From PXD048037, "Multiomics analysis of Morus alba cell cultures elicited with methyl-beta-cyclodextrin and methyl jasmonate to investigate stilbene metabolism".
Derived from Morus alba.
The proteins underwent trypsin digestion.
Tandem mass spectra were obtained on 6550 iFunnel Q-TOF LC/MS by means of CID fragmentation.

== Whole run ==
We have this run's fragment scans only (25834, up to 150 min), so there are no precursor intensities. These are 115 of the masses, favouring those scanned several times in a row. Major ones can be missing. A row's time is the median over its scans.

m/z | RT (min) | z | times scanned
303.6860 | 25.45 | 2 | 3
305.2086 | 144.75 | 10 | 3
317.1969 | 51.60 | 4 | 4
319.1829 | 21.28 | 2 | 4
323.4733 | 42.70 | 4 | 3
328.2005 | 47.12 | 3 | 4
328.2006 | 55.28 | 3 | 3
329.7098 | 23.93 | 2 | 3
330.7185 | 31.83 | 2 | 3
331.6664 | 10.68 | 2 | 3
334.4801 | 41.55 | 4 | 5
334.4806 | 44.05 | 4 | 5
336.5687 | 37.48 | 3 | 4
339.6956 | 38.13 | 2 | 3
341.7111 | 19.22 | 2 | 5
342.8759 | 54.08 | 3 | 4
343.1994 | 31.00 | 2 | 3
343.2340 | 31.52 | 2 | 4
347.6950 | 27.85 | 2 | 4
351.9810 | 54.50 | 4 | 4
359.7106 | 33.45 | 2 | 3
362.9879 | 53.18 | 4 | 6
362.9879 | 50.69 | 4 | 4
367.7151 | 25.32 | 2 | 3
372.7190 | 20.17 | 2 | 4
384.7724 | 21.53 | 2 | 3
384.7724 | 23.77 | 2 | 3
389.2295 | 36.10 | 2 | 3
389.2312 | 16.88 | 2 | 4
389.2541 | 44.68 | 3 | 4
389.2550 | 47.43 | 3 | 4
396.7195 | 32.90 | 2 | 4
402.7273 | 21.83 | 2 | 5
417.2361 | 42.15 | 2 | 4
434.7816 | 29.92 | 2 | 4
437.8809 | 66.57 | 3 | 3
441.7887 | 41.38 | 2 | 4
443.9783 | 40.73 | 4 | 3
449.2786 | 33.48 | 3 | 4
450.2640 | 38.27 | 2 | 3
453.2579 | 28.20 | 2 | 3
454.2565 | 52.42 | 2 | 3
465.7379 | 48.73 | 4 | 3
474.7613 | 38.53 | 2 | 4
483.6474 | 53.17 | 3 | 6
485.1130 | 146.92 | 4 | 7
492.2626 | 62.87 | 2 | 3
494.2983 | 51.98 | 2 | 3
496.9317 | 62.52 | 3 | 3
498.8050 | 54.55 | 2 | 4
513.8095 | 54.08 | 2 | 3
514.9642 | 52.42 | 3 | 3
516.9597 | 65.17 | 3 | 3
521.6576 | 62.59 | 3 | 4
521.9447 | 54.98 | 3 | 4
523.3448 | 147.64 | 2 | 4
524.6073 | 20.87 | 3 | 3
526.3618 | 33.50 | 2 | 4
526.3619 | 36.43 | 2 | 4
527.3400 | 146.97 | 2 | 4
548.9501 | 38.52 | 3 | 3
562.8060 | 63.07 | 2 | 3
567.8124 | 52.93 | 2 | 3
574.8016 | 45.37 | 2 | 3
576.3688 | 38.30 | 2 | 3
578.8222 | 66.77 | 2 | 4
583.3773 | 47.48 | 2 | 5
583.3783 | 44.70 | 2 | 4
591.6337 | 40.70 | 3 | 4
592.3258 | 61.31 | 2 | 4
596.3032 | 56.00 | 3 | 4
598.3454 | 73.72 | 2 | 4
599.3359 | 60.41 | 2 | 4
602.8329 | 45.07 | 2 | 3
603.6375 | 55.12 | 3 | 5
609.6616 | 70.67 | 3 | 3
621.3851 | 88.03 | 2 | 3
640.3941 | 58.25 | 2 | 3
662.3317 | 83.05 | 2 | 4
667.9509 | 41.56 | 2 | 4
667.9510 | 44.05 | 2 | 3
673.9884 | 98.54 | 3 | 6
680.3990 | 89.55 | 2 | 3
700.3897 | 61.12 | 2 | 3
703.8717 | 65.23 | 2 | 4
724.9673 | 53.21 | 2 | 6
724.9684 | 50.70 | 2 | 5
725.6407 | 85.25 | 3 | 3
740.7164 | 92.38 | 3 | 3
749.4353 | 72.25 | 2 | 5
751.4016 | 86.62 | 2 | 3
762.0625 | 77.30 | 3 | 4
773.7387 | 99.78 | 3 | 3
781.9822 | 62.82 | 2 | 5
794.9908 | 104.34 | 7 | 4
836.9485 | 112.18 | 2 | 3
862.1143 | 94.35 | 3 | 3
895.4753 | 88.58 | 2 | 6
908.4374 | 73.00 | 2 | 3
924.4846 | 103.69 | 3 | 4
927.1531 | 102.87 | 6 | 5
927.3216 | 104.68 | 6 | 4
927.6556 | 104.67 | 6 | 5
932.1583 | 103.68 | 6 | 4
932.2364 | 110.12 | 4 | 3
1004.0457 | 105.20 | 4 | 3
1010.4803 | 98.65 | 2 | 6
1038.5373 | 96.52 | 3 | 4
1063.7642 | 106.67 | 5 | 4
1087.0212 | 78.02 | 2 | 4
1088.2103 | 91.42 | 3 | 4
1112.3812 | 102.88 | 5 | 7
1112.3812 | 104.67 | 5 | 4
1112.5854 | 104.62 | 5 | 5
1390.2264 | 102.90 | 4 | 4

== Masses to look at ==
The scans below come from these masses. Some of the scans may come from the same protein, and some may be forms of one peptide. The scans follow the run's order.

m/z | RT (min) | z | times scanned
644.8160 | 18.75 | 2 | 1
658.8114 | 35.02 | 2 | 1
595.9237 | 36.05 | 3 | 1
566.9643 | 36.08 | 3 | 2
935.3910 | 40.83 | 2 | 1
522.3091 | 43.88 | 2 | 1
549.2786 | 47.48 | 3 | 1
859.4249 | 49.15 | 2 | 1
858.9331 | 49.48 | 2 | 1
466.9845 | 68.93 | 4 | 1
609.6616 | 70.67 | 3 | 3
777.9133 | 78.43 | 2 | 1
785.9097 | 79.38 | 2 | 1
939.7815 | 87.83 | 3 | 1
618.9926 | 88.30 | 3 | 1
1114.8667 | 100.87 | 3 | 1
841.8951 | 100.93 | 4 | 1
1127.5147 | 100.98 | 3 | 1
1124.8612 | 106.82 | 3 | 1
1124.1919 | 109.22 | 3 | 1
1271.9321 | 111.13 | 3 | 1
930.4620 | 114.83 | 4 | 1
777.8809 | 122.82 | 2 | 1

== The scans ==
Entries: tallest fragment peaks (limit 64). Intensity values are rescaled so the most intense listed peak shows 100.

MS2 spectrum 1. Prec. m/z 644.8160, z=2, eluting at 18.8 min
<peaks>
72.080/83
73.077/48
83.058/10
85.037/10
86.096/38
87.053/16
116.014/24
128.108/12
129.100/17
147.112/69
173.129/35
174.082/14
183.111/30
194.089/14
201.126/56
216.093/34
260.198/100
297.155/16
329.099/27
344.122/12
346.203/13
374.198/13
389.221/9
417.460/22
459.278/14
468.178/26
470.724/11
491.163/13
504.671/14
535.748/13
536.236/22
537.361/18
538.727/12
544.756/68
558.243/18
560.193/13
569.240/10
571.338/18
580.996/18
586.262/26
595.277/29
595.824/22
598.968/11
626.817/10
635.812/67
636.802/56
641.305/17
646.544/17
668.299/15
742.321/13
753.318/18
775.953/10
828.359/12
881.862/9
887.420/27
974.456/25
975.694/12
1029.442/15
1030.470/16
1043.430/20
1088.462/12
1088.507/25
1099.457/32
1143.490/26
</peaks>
Matched peaks:
147.112,y1 +K
260.198,y2 +L
887.420,y7
974.456,y8 +S
1088.507,y9 +N
544.756,y9²⁺
595.277,y10²⁺ +T
201.126,b2 +VT
668.299,b6
1029.442,b9 +MTE
535.748,y9-H2O²⁺
536.236,y9-NH3²⁺
183.111,b2-H2O
297.155,b3-H2O
173.129,a2
635.812,p-H2O²⁺
72.080,Imm-V
86.096,Imm-L/I
Top hit: VTNSEHMTELK
Confidence in the match: high, 99%

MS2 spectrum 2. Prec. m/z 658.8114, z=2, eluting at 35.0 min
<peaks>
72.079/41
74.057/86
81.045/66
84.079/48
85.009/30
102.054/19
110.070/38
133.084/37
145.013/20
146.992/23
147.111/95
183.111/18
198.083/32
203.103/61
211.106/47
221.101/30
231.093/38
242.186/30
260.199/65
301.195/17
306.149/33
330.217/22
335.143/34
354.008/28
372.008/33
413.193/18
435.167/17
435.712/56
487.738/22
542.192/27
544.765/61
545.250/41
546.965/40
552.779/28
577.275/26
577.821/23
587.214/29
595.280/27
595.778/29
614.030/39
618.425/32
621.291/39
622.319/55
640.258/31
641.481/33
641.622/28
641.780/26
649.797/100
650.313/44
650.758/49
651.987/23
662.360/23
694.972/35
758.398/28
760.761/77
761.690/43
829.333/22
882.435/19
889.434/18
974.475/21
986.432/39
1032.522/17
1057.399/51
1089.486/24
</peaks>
Against scan 1, this peptide measures about 27.99 Da heavier. The peaks in common include that scan's y1, y2, y8, y9²⁺ and y10²⁺.
Matched peaks:
147.111,y1 +K
260.199,y2 +L
758.398,y6
974.475,y8 +SE
487.738,y8²⁺
544.765,y9²⁺ +N
595.280,y10²⁺ +T
435.712,y7-NH3²⁺
211.106,b2-H2O
649.797,p-H2O²⁺
650.313,p-NH3²⁺
72.079,Imm-V
110.070,Imm-H
595.778,y10²⁺ isotope
Top hit: (+27.99)-VTNSEHMTELK
Confidence in the match: fairly high, 90%

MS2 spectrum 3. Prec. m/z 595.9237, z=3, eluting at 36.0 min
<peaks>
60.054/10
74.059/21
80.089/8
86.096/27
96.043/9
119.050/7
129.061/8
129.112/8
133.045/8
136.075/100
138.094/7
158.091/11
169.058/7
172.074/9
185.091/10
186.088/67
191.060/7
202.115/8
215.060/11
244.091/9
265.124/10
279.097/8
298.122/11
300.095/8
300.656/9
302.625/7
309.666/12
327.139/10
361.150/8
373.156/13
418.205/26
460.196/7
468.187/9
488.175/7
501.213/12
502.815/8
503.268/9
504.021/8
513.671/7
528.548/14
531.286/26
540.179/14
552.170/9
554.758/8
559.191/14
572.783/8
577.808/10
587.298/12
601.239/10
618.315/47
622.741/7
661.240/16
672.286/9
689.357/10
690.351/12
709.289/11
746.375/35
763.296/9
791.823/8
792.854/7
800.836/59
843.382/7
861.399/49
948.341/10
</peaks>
Matched peaks:
418.205,y3 +NER
531.286,y4 +I
618.315,y5 +S
309.666,y5²⁺
689.357,y6 +A
746.375,y7 +G
861.399,y8 +D
800.836,y14²⁺
186.088,b2 +AN
501.213,b5 +PSM
661.240,b6 +C(+57.02)
300.656,y5-H2O²⁺
843.382,y8-H2O
554.758,y10-NH3²⁺
791.823,y14-H2O²⁺
169.058,b2-NH3
158.091,a2
185.091,int(PS)
244.091,int(NE)
279.097,int(YD)
74.059,Imm-T
86.096,Imm-L/I
129.112,Imm-R
136.075,Imm-Y
Top hit: ANPSMC(+57.02)TYDGASINER
Confidence in the match: high, 99%

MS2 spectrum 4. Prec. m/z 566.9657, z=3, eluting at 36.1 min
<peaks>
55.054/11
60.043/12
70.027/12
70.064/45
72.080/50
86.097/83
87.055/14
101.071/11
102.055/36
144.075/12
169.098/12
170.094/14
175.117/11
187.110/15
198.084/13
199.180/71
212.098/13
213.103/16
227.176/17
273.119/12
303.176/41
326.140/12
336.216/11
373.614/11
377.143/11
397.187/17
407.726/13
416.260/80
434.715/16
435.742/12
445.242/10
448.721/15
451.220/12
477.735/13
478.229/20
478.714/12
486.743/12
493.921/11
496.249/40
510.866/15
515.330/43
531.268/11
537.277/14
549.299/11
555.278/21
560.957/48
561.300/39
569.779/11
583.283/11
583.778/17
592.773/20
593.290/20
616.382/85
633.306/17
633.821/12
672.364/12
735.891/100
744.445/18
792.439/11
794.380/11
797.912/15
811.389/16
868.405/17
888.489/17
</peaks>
Matched peaks:
175.117,y1 +R
303.176,y2 +Q
416.260,y3 +I
515.330,y4 +V
616.382,y5 +T
744.445,y6 +Q
888.489,y8 +GS
169.098,b2 +AP
397.187,b4 +NN
496.249,b5 +V
583.283,b6 +S
811.389,b8 +VE
868.405,b9 +G
407.726,y7-NH3²⁺
435.742,y8-H2O²⁺
794.380,b8-NH3
560.957,p-H2O³⁺
273.119,int(GSQ)
70.064,Imm-P
72.080,Imm-V
86.097,Imm-L/I
87.055,Imm-N
101.071,Imm-Q
102.055,Imm-E
Top hit: APNNVSVEGSQTVIQR
Confidence in the match: high, 99%

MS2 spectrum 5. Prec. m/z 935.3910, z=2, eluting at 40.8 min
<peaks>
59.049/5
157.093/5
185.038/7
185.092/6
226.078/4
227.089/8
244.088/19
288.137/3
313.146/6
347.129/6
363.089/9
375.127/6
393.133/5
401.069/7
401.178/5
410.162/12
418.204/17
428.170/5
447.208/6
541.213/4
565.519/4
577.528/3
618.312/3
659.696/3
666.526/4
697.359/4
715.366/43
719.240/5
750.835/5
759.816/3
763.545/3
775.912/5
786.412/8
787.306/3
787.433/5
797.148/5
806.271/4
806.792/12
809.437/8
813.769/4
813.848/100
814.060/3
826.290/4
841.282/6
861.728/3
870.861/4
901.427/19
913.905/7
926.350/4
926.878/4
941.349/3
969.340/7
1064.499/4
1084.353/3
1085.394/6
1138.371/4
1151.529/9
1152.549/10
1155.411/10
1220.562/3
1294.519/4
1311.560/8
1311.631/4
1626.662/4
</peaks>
Matched peaks:
418.204,y3 +NER
618.312,y5 +SI
715.366,y6 +P
786.412,y7 +A
901.427,y8 +D
1064.499,y9 +Y
1151.529,y10 +S
1311.560,y11 +C(+57.02)
1626.662,y14 +PSM
813.848,y14²⁺
870.861,y15²⁺ +N
244.088,b2 +EN
428.170,b4 +PS
719.240,b6 +MC(+57.02)
806.271,b7 +S
969.340,b8 +Y
1084.353,b9 +D
1155.411,b10 +A
401.178,y3-NH3
697.359,y6-H2O
1294.519,y11-NH3
226.078,b2-H2O
410.162,b4-H2O
541.213,b5-H2O
1138.371,b10-NH3
313.146,a3
926.878,p-NH3²⁺
185.092,int(PS)
Top hit: ENPSMC(+57.02)SYDAPSINER
Confidence in the match: high, 99%

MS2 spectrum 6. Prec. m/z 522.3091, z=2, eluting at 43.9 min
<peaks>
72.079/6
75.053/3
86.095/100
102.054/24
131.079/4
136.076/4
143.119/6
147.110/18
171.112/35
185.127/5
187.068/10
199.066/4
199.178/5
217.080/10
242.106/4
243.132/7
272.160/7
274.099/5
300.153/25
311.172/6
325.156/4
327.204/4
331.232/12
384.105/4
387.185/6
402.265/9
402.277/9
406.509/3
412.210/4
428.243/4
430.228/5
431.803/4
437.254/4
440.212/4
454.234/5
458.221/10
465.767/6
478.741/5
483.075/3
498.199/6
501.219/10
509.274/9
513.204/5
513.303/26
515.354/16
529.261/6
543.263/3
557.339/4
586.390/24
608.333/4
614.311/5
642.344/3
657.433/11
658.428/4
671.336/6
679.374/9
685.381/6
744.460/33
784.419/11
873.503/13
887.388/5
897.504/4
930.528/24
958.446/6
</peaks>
Matched peaks:
147.110,y1 +K
331.232,y3 +AI
402.277,y4 +A
515.354,y5 +I
586.390,y6 +A
657.433,y7 +A
744.460,y8 +S
873.503,y9 +E
437.254,y9²⁺
930.528,y10 +G
465.767,y10²⁺
171.112,b2 +LG
300.153,b3 +E
387.185,b4 +S
458.221,b5 +A
529.261,b6 +A
642.344,b7 +I
784.419,b9 +AA
897.504,b10 +I
428.243,y9-H2O²⁺
440.212,b5-H2O
143.119,a2
272.160,a3
430.228,a5
513.303,p-H2O²⁺
185.127,int(AI)
217.080,int(ES)
327.204,int(AAIA)
86.095,Imm-L/I
102.054,Imm-E
Top hit: LGESAAIAAIK
Confidence in the match: low, 50%
Alternative assignments: LGESAAIAALK (low, 50%)
Leucine and isoleucine cannot be told apart here.

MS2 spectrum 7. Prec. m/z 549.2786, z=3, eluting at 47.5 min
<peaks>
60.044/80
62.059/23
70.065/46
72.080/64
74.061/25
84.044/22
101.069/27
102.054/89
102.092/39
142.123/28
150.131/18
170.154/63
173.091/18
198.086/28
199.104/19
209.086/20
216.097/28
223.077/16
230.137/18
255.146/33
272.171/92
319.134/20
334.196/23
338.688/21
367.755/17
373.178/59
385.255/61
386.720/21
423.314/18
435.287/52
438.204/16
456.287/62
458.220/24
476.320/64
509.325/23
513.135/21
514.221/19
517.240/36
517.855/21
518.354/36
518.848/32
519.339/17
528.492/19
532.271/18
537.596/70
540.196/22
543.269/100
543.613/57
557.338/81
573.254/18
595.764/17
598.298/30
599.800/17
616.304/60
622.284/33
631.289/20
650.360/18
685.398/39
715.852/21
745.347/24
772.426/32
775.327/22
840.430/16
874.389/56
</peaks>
Matched peaks:
272.171,y2 +PR
385.255,y3 +I
456.287,y4 +A
557.338,y5 +T
685.398,y6 +Q
772.426,y7 +S
386.720,y7²⁺
199.104,b2 +PT
517.240,b5 +NGF
616.304,b6 +V
745.347,b7 +E
874.389,b8 +E
255.146,y2-NH3
334.196,y6-H2O²⁺
715.852,y13-NH3²⁺
598.298,b6-H2O
543.269,p-H2O³⁺
173.091,int(TA)
198.086,int(TN-H2O)
216.097,int(TN)
60.044,Imm-S
70.065,Imm-P
72.080,Imm-V
84.044,Imm-E-H2O
101.069,Imm-Q
102.054,Imm-E
Top hit: PTNGFVEESQTAIPR
Confidence in the match: high, 99%

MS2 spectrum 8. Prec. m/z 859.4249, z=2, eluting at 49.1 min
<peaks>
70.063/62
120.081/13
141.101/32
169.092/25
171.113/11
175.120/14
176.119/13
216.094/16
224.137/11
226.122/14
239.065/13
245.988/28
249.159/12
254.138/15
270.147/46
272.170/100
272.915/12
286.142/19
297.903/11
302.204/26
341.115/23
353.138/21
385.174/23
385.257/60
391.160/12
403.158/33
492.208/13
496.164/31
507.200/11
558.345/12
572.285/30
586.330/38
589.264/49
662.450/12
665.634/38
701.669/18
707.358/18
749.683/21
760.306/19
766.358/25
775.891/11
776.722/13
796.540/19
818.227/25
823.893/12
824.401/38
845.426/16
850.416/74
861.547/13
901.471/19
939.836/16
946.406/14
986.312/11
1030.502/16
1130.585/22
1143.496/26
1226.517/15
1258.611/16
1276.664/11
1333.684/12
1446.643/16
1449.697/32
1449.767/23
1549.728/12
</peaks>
Compared with scan 7, this peptide measures about 72.02 Da heavier. Recurring here: scan 7's y2 and y3. Moved by the same mass: scan 7's b5 to 589.264 (b6 here), b8 to 946.406 (b9 here).
Matched peaks:
175.120,y1 +R
272.170,y2 +P
385.257,y3 +I
901.471,y8
1030.502,y9 +E
1276.664,y11 +FV
1333.684,y12 +G
1549.728,y14 +TN(+0.98)
823.893,y15²⁺ +P
270.147,b3 +APT
385.174,b4 +N(+0.98)
589.264,b6 +GF
946.406,b9 +VEE
766.358,y14-H2O²⁺
1143.496,b11-H2O
141.101,a2
850.416,p-H2O²⁺
70.063,Imm-P
120.081,Imm-F
Top hit: APTN(+0.98)GFVEESQTAIPR
Confidence in the match: high, 99%

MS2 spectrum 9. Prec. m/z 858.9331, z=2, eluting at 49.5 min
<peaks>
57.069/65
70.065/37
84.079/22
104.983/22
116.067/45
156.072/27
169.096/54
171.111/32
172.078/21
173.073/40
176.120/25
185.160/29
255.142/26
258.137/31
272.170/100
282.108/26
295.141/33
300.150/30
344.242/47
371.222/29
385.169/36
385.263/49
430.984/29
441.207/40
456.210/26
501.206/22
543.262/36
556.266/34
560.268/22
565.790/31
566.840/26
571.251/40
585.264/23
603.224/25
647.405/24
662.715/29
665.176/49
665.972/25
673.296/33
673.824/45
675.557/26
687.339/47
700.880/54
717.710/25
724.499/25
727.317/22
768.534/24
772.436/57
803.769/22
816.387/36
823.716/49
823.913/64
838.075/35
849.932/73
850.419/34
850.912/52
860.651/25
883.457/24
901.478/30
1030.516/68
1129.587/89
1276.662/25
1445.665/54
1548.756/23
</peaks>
Compared with scan 8, this peptide measures about 0.98 Da lighter. Recurring here: that scan's y2, y3, y8, y9 and y11. Shifted by that mass: that scan's y14 to 1548.756.
Matched peaks:
272.170,y2 +PR
385.263,y3 +I
772.436,y7
901.478,y8 +E
1030.516,y9 +E
1129.587,y10 +V
1276.662,y11 +F
1548.756,y14 +TNG
169.096,b2 +AP
441.207,b5 +TNG
687.339,b7 +FV
816.387,b8 +E
1445.665,b14
255.142,y2-NH3
883.457,y8-H2O
571.251,b6-NH3
849.932,p-H2O²⁺
850.419,p-NH3²⁺
70.065,Imm-P
Top hit: APTNGFVEESQTAIPR
Confidence in the match: high, 99%

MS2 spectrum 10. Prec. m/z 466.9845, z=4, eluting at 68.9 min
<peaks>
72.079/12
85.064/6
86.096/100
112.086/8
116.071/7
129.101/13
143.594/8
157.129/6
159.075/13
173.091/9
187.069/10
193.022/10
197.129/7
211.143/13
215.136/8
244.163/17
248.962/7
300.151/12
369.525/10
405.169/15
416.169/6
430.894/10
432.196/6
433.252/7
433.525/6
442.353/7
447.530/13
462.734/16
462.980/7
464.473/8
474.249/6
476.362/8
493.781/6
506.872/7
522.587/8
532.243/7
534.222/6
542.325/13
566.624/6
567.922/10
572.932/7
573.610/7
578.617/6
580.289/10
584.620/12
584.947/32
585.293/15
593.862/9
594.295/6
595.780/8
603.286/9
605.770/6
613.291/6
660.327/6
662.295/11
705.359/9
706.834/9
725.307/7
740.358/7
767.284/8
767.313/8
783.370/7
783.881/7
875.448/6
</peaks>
Matched peaks: none
Top hit: unidentified

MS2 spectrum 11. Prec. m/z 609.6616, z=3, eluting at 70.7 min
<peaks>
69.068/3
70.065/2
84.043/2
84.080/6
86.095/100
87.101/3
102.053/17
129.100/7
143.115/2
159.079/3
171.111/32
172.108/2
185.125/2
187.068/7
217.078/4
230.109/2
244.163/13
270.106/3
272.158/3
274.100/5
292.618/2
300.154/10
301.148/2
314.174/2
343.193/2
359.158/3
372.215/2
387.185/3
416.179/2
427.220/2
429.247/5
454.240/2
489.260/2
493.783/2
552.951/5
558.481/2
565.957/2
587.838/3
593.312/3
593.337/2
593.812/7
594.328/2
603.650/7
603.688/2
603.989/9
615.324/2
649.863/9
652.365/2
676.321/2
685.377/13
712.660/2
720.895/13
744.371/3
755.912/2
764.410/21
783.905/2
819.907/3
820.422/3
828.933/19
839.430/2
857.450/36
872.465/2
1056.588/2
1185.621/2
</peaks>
Matched peaks:
244.163,y2 +PK
429.247,y4 +GQ
615.324,y5 +W
744.371,y6 +E
872.465,y7 +K
1056.588,y9 +AL
1185.621,y10 +E
593.312,y10²⁺
649.863,y11²⁺ +I
685.377,y12²⁺ +A
720.895,y13²⁺ +A
764.410,y14²⁺ +S
828.933,y15²⁺ +E
857.450,y16²⁺ +G
171.111,b2 +LG
300.154,b3 +E
387.185,b4 +S
755.912,y14-NH3²⁺
820.422,y15-NH3²⁺
783.905,b15-NH3²⁺
272.158,a3
603.650,p-H2O³⁺
603.989,p-NH3³⁺
359.158,int(ESAA)
70.065,Imm-P
84.043,Imm-E-H2O
84.080,Imm-K-NH3
86.095,Imm-L/I
Top hit: LGESAAIEALKEWGQPK
Confidence in the match: low, 50%
Alternative assignments: LGESAAIEAIKEWGQPK (low, 50%)
Leucine and isoleucine cannot be told apart here.

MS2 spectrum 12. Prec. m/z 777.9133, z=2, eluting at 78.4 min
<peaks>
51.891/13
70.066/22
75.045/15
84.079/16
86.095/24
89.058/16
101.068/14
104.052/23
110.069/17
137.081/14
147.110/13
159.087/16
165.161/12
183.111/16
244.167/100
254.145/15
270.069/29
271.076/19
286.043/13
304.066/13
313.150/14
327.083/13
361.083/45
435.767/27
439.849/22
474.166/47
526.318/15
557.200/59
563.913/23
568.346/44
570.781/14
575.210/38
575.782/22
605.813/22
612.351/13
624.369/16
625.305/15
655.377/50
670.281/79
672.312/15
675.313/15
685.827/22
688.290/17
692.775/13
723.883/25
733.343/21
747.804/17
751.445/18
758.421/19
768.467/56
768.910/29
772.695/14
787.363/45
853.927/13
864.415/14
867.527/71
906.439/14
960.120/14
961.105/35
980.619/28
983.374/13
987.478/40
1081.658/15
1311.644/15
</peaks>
Matched peaks:
147.110,y1 +K
244.167,y2 +P
568.346,y5 +PQV
655.377,y6 +S
768.467,y7 +L
867.527,y8 +V
980.619,y9 +I
1081.658,y10 +T
361.083,b3 +(+27.99)-DC(+57.02)G
474.166,b4 +L
575.210,b5 +T
688.290,b6 +I
787.363,b7 +V
987.478,b9 +LS
1311.644,b12 +PQV
751.445,y7-NH3
557.200,b5-H2O
670.281,b6-H2O
768.910,p-H2O²⁺
313.150,int(SPQ)
70.066,Imm-P
84.079,Imm-K-NH3
86.095,Imm-L/I
Top hit: (+27.99)-DC(+57.02)GLTIVLSPQVPK
Confidence in the match: fairly high, 90%

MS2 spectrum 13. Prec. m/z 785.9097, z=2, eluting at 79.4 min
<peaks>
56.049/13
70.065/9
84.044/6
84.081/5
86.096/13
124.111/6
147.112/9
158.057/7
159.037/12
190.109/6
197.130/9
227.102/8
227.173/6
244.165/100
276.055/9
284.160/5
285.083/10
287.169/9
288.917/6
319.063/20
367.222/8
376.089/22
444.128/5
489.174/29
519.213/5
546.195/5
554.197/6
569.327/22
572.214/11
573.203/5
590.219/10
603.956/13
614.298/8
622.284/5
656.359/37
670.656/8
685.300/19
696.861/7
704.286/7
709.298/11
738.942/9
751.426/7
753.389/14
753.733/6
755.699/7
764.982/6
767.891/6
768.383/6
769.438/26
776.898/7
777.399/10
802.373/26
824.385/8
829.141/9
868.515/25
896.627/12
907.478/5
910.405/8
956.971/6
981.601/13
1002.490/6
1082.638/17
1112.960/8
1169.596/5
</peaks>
Matched peaks:
147.112,y1 +K
244.165,y2 +P
569.327,y5 +PEV
656.359,y6 +S
769.438,y7 +L
868.515,y8 +V
981.601,y9 +I
1082.638,y10 +T
159.037,b1 +(+43.01)-D
376.089,b3 +C(+57.02)G
489.174,b4 +L
590.219,b5 +T
802.373,b7 +IV
1002.490,b9 +LS
751.426,y7-H2O
572.214,b5-H2O
685.300,b6-H2O
776.898,p-H2O²⁺
777.399,p-NH3²⁺
227.102,int(PE)
70.065,Imm-P
84.044,Imm-E-H2O
84.081,Imm-K-NH3
86.096,Imm-L/I
Top hit: (+43.01)-DC(+57.02)GLTIVLSPEVPK
Confidence in the match: fairly high, 90%

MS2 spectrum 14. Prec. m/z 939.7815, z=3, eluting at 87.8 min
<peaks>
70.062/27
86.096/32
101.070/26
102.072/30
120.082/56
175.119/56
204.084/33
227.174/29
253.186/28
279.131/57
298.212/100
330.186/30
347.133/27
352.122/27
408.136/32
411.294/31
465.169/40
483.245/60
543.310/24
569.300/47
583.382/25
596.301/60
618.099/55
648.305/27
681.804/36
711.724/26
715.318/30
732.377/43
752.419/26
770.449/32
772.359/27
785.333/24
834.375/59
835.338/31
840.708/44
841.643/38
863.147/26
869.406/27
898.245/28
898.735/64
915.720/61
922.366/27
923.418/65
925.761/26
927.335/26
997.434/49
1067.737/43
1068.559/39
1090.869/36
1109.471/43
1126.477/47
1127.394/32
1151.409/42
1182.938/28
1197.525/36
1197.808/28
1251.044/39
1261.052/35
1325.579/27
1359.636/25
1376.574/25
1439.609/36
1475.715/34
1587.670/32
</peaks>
Matched peaks:
175.119,y1 +R
648.305,y4 +YYF
834.375,y6 +AD
997.434,y7 +Y
1126.477,y8 +E
1197.525,y9 +A
1325.579,y10 +Q
1439.609,y11 +N
840.708,y21³⁺
227.174,b2 +IL
298.212,b3 +A
411.294,b4 +I
770.449,b8
1068.559,b11 +PSN
1109.471,y8-NH3
785.333,y12-NH3²⁺
752.419,b8-H2O
1475.715,b14-NH3
86.096,Imm-L/I
101.070,Imm-Q
120.082,Imm-F
Top hit: ILAIGTSNPSNYFNQAEYADYYFR
Confidence in the match: high, 99%

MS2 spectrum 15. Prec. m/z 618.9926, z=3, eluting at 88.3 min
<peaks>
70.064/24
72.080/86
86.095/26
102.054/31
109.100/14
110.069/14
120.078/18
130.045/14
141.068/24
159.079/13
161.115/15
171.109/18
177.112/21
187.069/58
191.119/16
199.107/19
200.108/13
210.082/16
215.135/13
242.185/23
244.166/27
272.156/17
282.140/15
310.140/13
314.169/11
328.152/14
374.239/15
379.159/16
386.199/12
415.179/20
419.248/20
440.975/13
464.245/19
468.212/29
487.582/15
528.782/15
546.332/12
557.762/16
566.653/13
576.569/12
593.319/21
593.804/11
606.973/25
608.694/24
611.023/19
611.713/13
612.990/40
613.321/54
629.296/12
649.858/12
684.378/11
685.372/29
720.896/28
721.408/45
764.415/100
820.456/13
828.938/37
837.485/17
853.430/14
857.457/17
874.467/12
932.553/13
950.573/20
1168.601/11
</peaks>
Matched peaks:
244.166,y2 +PK
593.319,y10²⁺
649.858,y11²⁺ +I
685.372,y12²⁺ +A
720.896,y13²⁺ +A
764.415,y14²⁺ +S
828.938,y15²⁺ +E
857.457,y16²⁺ +G
199.107,b2 +(+27.99)-LG
328.152,b3 +E
415.179,b4 +S
1168.601,y10-NH3
310.140,b3-H2O
468.212,b5-H2O
612.990,p-H2O³⁺
613.321,p-NH3³⁺
314.169,int(AIE)
70.064,Imm-P
86.095,Imm-L/I
102.054,Imm-E
Top hit: (+27.99)-LGESAAIEALKEWGQPK
Confidence in the match: low, 40%
Alternative assignments: (+27.99)-LGESAAIEAIKEWGQPK (low, 40%)
Leucine and isoleucine cannot be told apart here.

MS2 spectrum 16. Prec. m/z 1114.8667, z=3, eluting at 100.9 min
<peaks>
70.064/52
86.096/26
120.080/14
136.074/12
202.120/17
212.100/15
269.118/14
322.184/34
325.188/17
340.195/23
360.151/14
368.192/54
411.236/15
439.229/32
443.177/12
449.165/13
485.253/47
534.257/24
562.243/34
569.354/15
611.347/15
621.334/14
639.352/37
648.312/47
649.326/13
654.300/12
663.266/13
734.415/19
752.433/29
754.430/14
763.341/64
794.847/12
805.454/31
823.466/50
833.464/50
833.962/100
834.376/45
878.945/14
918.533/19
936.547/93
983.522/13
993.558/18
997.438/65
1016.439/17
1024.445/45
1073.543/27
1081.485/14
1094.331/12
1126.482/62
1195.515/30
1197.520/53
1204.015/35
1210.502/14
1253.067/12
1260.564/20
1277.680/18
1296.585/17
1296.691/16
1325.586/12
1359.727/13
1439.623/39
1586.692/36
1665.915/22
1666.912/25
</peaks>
Compared with scan 14, this peptide measures about 525.26 Da heavier. The peaks in common include that scan's y4, y6, y7, y8, y9, y10 and y11. Shifted by that mass: scan 14's b2 to 752.433 (b9 here), b3 to 823.466 (b10 here), b4 to 936.547 (b11 here).
Matched peaks:
322.184,y2 +FR
485.253,y3 +Y
648.312,y4 +Y
763.341,y5 +D
834.376,y6 +A
997.438,y7 +Y
1126.482,y8 +E
1197.520,y9 +A
1325.586,y10 +Q
1439.623,y11 +N
1586.692,y12 +F
1024.445,y16²⁺
1204.015,y20²⁺
1260.564,y21²⁺ +I
212.100,b3 +GGP
368.192,b5 +GV
439.229,b6 +A
639.352,b8 +SI
752.433,b9 +L
823.466,b10 +A
936.547,b11 +I
1195.515,y20-NH3²⁺
621.334,b8-H2O
734.415,b9-H2O
805.454,b10-H2O
918.533,b11-H2O
1277.680,b15-H2O
340.195,a5
411.236,a6
611.347,a8
325.188,int(PGVA)
360.151,int(GTSN)
70.064,Imm-P
86.096,Imm-L/I
120.080,Imm-F
136.074,Imm-Y
Top hit: GGPGVASILAIGTSNPSNYFNQAEYADYYFR
Confidence in the match: high, 99%

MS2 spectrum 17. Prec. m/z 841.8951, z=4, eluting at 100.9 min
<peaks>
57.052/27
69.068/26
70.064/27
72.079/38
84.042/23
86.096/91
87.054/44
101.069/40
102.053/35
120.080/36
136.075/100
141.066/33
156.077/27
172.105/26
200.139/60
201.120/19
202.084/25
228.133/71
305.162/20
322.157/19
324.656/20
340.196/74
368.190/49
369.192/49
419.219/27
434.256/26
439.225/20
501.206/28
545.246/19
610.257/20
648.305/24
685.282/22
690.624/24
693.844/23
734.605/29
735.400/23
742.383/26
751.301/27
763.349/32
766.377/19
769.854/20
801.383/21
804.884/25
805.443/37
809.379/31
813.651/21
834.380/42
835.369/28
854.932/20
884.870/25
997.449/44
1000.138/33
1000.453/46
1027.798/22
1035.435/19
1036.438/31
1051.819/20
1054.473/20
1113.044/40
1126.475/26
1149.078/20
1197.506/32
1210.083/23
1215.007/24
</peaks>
Matched peaks:
648.305,y4
324.656,y4²⁺
763.349,y5 +D
834.380,y6 +A
997.449,y7 +Y
610.257,y9²⁺ +AE(+21.98)
1035.435,y16²⁺
1215.007,y20²⁺
368.190,b5
439.225,b6 +A
305.162,y2-NH3
805.443,b10-H2O
87.054,a2
340.196,a5
228.133,int(GVA)
70.064,Imm-P
72.079,Imm-V
86.096,Imm-L/I
120.080,Imm-F
136.075,Imm-Y
Top hit: GGPGVASILAIGTSNPSNYFNQAEYADYYFR with a sodium ion in place of a proton (+21.982 Da) (unlocalised)
Confidence in the match: low, 40%

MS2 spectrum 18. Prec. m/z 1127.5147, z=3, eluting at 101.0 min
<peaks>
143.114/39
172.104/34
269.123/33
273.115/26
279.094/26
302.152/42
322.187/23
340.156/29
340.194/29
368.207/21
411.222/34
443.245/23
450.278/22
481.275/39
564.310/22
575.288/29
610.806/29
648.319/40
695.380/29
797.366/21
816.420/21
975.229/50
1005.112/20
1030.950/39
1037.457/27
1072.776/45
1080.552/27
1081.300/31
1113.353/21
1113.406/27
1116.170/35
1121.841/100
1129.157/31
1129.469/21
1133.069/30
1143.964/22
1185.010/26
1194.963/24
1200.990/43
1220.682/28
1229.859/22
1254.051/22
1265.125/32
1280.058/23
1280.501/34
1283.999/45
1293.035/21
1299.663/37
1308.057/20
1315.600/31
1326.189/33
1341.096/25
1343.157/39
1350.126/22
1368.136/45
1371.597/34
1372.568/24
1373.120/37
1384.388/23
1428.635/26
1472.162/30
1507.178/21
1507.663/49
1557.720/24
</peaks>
Matched peaks: none
Top hit: unassigned

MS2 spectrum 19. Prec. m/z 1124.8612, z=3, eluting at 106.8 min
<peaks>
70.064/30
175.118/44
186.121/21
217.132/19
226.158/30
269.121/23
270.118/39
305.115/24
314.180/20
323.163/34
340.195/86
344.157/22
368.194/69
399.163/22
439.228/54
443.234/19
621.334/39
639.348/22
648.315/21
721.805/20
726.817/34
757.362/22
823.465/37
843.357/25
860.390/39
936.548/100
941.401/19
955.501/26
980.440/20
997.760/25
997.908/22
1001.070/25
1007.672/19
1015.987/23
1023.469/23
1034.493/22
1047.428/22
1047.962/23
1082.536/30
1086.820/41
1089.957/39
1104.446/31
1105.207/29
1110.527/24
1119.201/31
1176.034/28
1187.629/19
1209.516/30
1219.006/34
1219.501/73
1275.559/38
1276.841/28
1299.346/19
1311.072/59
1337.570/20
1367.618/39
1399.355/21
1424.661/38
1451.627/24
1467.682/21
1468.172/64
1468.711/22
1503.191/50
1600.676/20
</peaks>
Matched peaks:
175.118,y1 +R
648.315,y4 +YYF
860.390,y6 +PD
1023.469,y7 +Y
1209.516,y9 +AD
1337.570,y10 +Q
1451.627,y11 +N
1047.428,y16²⁺
1104.446,y17²⁺ +N
1219.006,y20²⁺ +GTA
1275.559,y21²⁺ +I
1311.072,y22²⁺ +A
1367.618,y23²⁺ +L
1467.682,y25²⁺ +SI
1503.191,y26²⁺ +A
269.121,b4
368.194,b5 +V
439.228,b6 +A
639.348,b8 +SI
823.465,b10 +LA
936.548,b11 +I
843.357,y6-NH3
621.334,b8-H2O
340.195,a5
1119.201,p-NH3³⁺
344.157,int(GTAN)
70.064,Imm-P
1219.501,y20²⁺ isotope
1468.172,y25²⁺ isotope
Top hit: GGPGVASILAIGTANPDNFFNQADYPDYYFR with a sodium ion in place of a proton (+21.982 Da) (unlocalised)
Confidence in the match: fairly high, 90%

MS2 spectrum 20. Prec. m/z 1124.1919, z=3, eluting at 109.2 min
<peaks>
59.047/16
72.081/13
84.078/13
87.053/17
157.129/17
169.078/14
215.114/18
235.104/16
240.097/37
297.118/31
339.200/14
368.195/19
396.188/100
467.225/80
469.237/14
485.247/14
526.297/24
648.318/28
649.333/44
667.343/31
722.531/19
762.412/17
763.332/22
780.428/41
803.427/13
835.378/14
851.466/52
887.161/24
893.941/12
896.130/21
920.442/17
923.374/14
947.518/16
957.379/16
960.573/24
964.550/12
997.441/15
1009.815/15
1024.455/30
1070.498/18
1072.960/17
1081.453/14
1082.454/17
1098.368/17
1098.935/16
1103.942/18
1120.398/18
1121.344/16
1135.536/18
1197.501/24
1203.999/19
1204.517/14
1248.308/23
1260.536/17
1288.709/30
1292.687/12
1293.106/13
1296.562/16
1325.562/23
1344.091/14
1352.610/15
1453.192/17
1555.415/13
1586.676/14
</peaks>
Against scan 16, this peptide measures about 27.98 Da heavier. The peaks in common include that scan's y5, y7, y9, y10, y12, y16²⁺, y20²⁺ and y21²⁺. Shifted by that mass: that scan's b8 to 667.343.
Matched peaks:
485.247,y3 +YFR
648.318,y4 +Y
763.332,y5 +D
997.441,y7 +YA
1197.501,y9 +AE
1325.562,y10 +Q
1586.676,y12 +FN
1024.455,y16²⁺
1081.453,y17²⁺ +N
1203.999,y20²⁺ +GTS
1260.536,y21²⁺ +I
1352.610,y23²⁺ +LA
240.097,b3 +(+27.99)-GGP
297.118,b4 +G
396.188,b5 +V
467.225,b6 +A
667.343,b8 +SI
780.428,b9 +L
851.466,b10 +A
964.550,b11 +I
1072.960,y17-NH3²⁺
1344.091,y23-NH3²⁺
649.333,b8-H2O
762.412,b9-H2O
72.081,Imm-V
Top hit: (+27.99)-GGPGVASILAIGTSNPSNYFNQAEYADYYFR
Confidence in the match: fairly high, 90%

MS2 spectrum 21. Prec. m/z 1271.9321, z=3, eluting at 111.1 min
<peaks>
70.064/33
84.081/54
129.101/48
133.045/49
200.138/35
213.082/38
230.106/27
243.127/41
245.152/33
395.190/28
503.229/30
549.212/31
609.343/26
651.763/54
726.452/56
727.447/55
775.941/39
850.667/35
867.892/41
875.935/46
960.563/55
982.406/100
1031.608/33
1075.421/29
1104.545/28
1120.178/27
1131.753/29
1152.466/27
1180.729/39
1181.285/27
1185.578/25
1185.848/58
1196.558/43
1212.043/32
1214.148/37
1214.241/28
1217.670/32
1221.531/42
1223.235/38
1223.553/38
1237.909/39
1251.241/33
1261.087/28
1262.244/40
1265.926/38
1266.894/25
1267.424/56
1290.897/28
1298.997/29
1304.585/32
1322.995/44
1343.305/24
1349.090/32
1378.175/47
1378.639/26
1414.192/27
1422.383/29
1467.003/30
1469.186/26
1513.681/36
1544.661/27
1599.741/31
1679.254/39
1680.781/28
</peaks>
Matched peaks:
726.452,y8
960.563,y10 +PH
1031.608,y11 +A
1217.670,y12 +W
609.343,y12²⁺
775.941,y15²⁺ +SVF
1261.087,y23²⁺
1378.175,y25²⁺ +FS
1679.254,y30²⁺
1544.661,b26²⁺
129.101,y1-H2O
1469.186,y27-H2O²⁺
200.138,a2
1265.926,p-H2O³⁺
503.229,int(IQTC(+57.02))
70.064,Imm-P
84.081,Imm-K-NH3
Top hit: NIQTC(+57.02)LEEAFSPYGISDWNSVFWAPHPGGAAIIK, carrying a potassium ion in place of a proton (+37.956 Da) at an undetermined site
Confidence in the match: low, 40%

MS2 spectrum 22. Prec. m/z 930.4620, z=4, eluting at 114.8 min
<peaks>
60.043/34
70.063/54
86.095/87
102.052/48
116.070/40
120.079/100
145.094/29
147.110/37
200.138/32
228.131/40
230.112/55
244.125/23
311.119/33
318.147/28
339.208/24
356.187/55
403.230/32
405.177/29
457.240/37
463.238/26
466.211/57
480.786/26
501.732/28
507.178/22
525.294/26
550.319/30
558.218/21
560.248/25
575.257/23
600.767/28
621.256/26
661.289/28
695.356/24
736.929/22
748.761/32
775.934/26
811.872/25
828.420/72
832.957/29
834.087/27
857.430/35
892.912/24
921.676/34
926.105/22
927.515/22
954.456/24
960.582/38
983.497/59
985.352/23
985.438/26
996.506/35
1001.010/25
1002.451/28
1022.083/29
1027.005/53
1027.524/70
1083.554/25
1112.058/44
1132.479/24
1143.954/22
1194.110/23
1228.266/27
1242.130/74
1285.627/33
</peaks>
Matched peaks:
480.786,y10²⁺
775.934,y15²⁺
832.957,y16²⁺ +N
983.497,y18²⁺ +DW
1027.005,y19²⁺ +S
1083.554,y20²⁺ +I
1112.058,y21²⁺ +G
1242.130,y23²⁺ +PY
828.420,y23³⁺
1285.627,y24²⁺ +S
857.430,y24³⁺
228.131,b2 +NI
356.187,b3 +Q
457.240,b4 +T
560.248,b5 +C
1002.451,b9
985.438,b9-NH3
1132.479,b10-NH3
200.138,a2
230.112,int(QT)
318.147,int(TCL)
405.177,int(SPYG)
60.043,Imm-S
70.063,Imm-P
86.095,Imm-L/I
120.079,Imm-F
Top hit: NIQTCLEEAFSPYGISDWNSVFWAPHPGGAAIIK
Confidence in the match: fairly high, 90%

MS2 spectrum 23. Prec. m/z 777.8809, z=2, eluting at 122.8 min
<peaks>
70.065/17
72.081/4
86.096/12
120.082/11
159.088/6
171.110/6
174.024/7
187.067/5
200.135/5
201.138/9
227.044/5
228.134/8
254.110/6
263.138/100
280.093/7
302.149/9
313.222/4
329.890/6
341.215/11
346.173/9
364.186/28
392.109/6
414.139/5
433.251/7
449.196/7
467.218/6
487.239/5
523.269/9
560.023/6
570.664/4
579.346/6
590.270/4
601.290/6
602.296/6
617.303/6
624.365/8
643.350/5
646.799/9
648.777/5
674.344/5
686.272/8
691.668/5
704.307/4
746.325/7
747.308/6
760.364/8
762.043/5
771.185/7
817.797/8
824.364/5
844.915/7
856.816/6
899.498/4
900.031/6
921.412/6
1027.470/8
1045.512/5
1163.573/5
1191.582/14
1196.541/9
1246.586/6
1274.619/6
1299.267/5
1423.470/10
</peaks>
Matched peaks:
263.138,y2 +PF
364.186,y3 +T
228.134,b2 +NI
341.215,b3 +L
602.296,b5 +TC(+57.02)
1191.582,b10
346.173,y3-H2O
1196.541,y10-H2O
1027.470,b9-NH3
1274.619,b11-H2O
313.222,a3
1163.573,a10
70.065,Imm-P
86.096,Imm-L/I
120.082,Imm-F
Top hit: NILTC(+57.02)LEEAFTPF
Confidence in the match: medium, 75%

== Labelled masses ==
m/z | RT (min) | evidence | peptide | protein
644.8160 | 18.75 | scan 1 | VTNSEHMTELK | CHS3
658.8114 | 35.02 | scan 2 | (+27.99)-VTNSEHMTELK | CHS3
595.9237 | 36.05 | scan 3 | ANPSMC(+57.02)TYDGASINER | CHS3
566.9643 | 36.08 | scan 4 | APNNVSVEGSQTVIQR | a variant or close relative of CHS3
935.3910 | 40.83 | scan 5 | ENPSMC(+57.02)SYDAPSINER | a variant or close relative of CHS3
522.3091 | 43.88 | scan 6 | LGESAAIAAIK (I or L uncertain) | a variant or close relative of CHS3
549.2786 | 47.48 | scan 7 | PTNGFVEESQTAIPR | CHS3
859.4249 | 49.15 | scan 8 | APTN(+0.98)GFVEESQTAIPR | CHS3
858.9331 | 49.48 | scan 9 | APTNGFVEESQTAIPR | CHS3
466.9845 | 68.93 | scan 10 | unknown | -
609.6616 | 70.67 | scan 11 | LGESAAIEALKEWGQPK (I or L uncertain) | CHS3
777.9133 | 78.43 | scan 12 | (+27.99)-DC(+57.02)GLTIVLSPQVPK | a variant or close relative of CHS3
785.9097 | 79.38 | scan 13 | (+43.01)-DC(+57.02)GLTIVLSPEVPK | a variant or close relative of CHS3
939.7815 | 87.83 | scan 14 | ILAIGTSNPSNYFNQAEYADYYFR | CHS3
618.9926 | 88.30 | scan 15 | (+27.99)-LGESAAIEALKEWGQPK (only a guess) | CHS3, if the peptide is right
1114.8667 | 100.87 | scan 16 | GGPGVASILAIGTSNPSNYFNQAEYADYYFR | CHS3
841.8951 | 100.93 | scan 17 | GGPGVASILAIGTSNPSNYFNQAEYADYYFR and a sodium ion in place of a proton (+21.982 Da), position not fixed by the fragments (only a guess) | CHS3, if the peptide is right
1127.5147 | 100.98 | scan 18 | unknown | -
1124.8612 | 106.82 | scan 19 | GGPGVASILAIGTANPDNFFNQADYPDYYFR, carrying a sodium ion in place of a proton (+21.982 Da) at an undetermined site | a variant or close relative of CHS3
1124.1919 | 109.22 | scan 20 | (+27.99)-GGPGVASILAIGTSNPSNYFNQAEYADYYFR | CHS3
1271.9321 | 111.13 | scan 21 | NIQTC(+57.02)LEEAFSPYGISDWNSVFWAPHPGGAAIIK, carrying a potassium ion in place of a proton (+37.956 Da) at an undetermined site (only a guess) | a variant or close relative of CHS3, if the peptide is right
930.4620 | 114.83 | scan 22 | NIQTCLEEAFSPYGISDWNSVFWAPHPGGAAIIK | a variant or close relative of CHS3
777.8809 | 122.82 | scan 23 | NILTC(+57.02)LEEAFTPF (uncertain) | a variant or close relative of CHS3, if the peptide is right

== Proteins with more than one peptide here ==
- Scans 1, 2, 3, 4, 5, 6, 7, 8, 9, 11, 12, 13, 14, 16, 19, 20 and 22: 14 peptides of Chalcone synthase 3 (CHS3, A0A0M3STX2, Morus alba) or of its close relatives. Scans 15, 17, 21 and 23 may belong here too.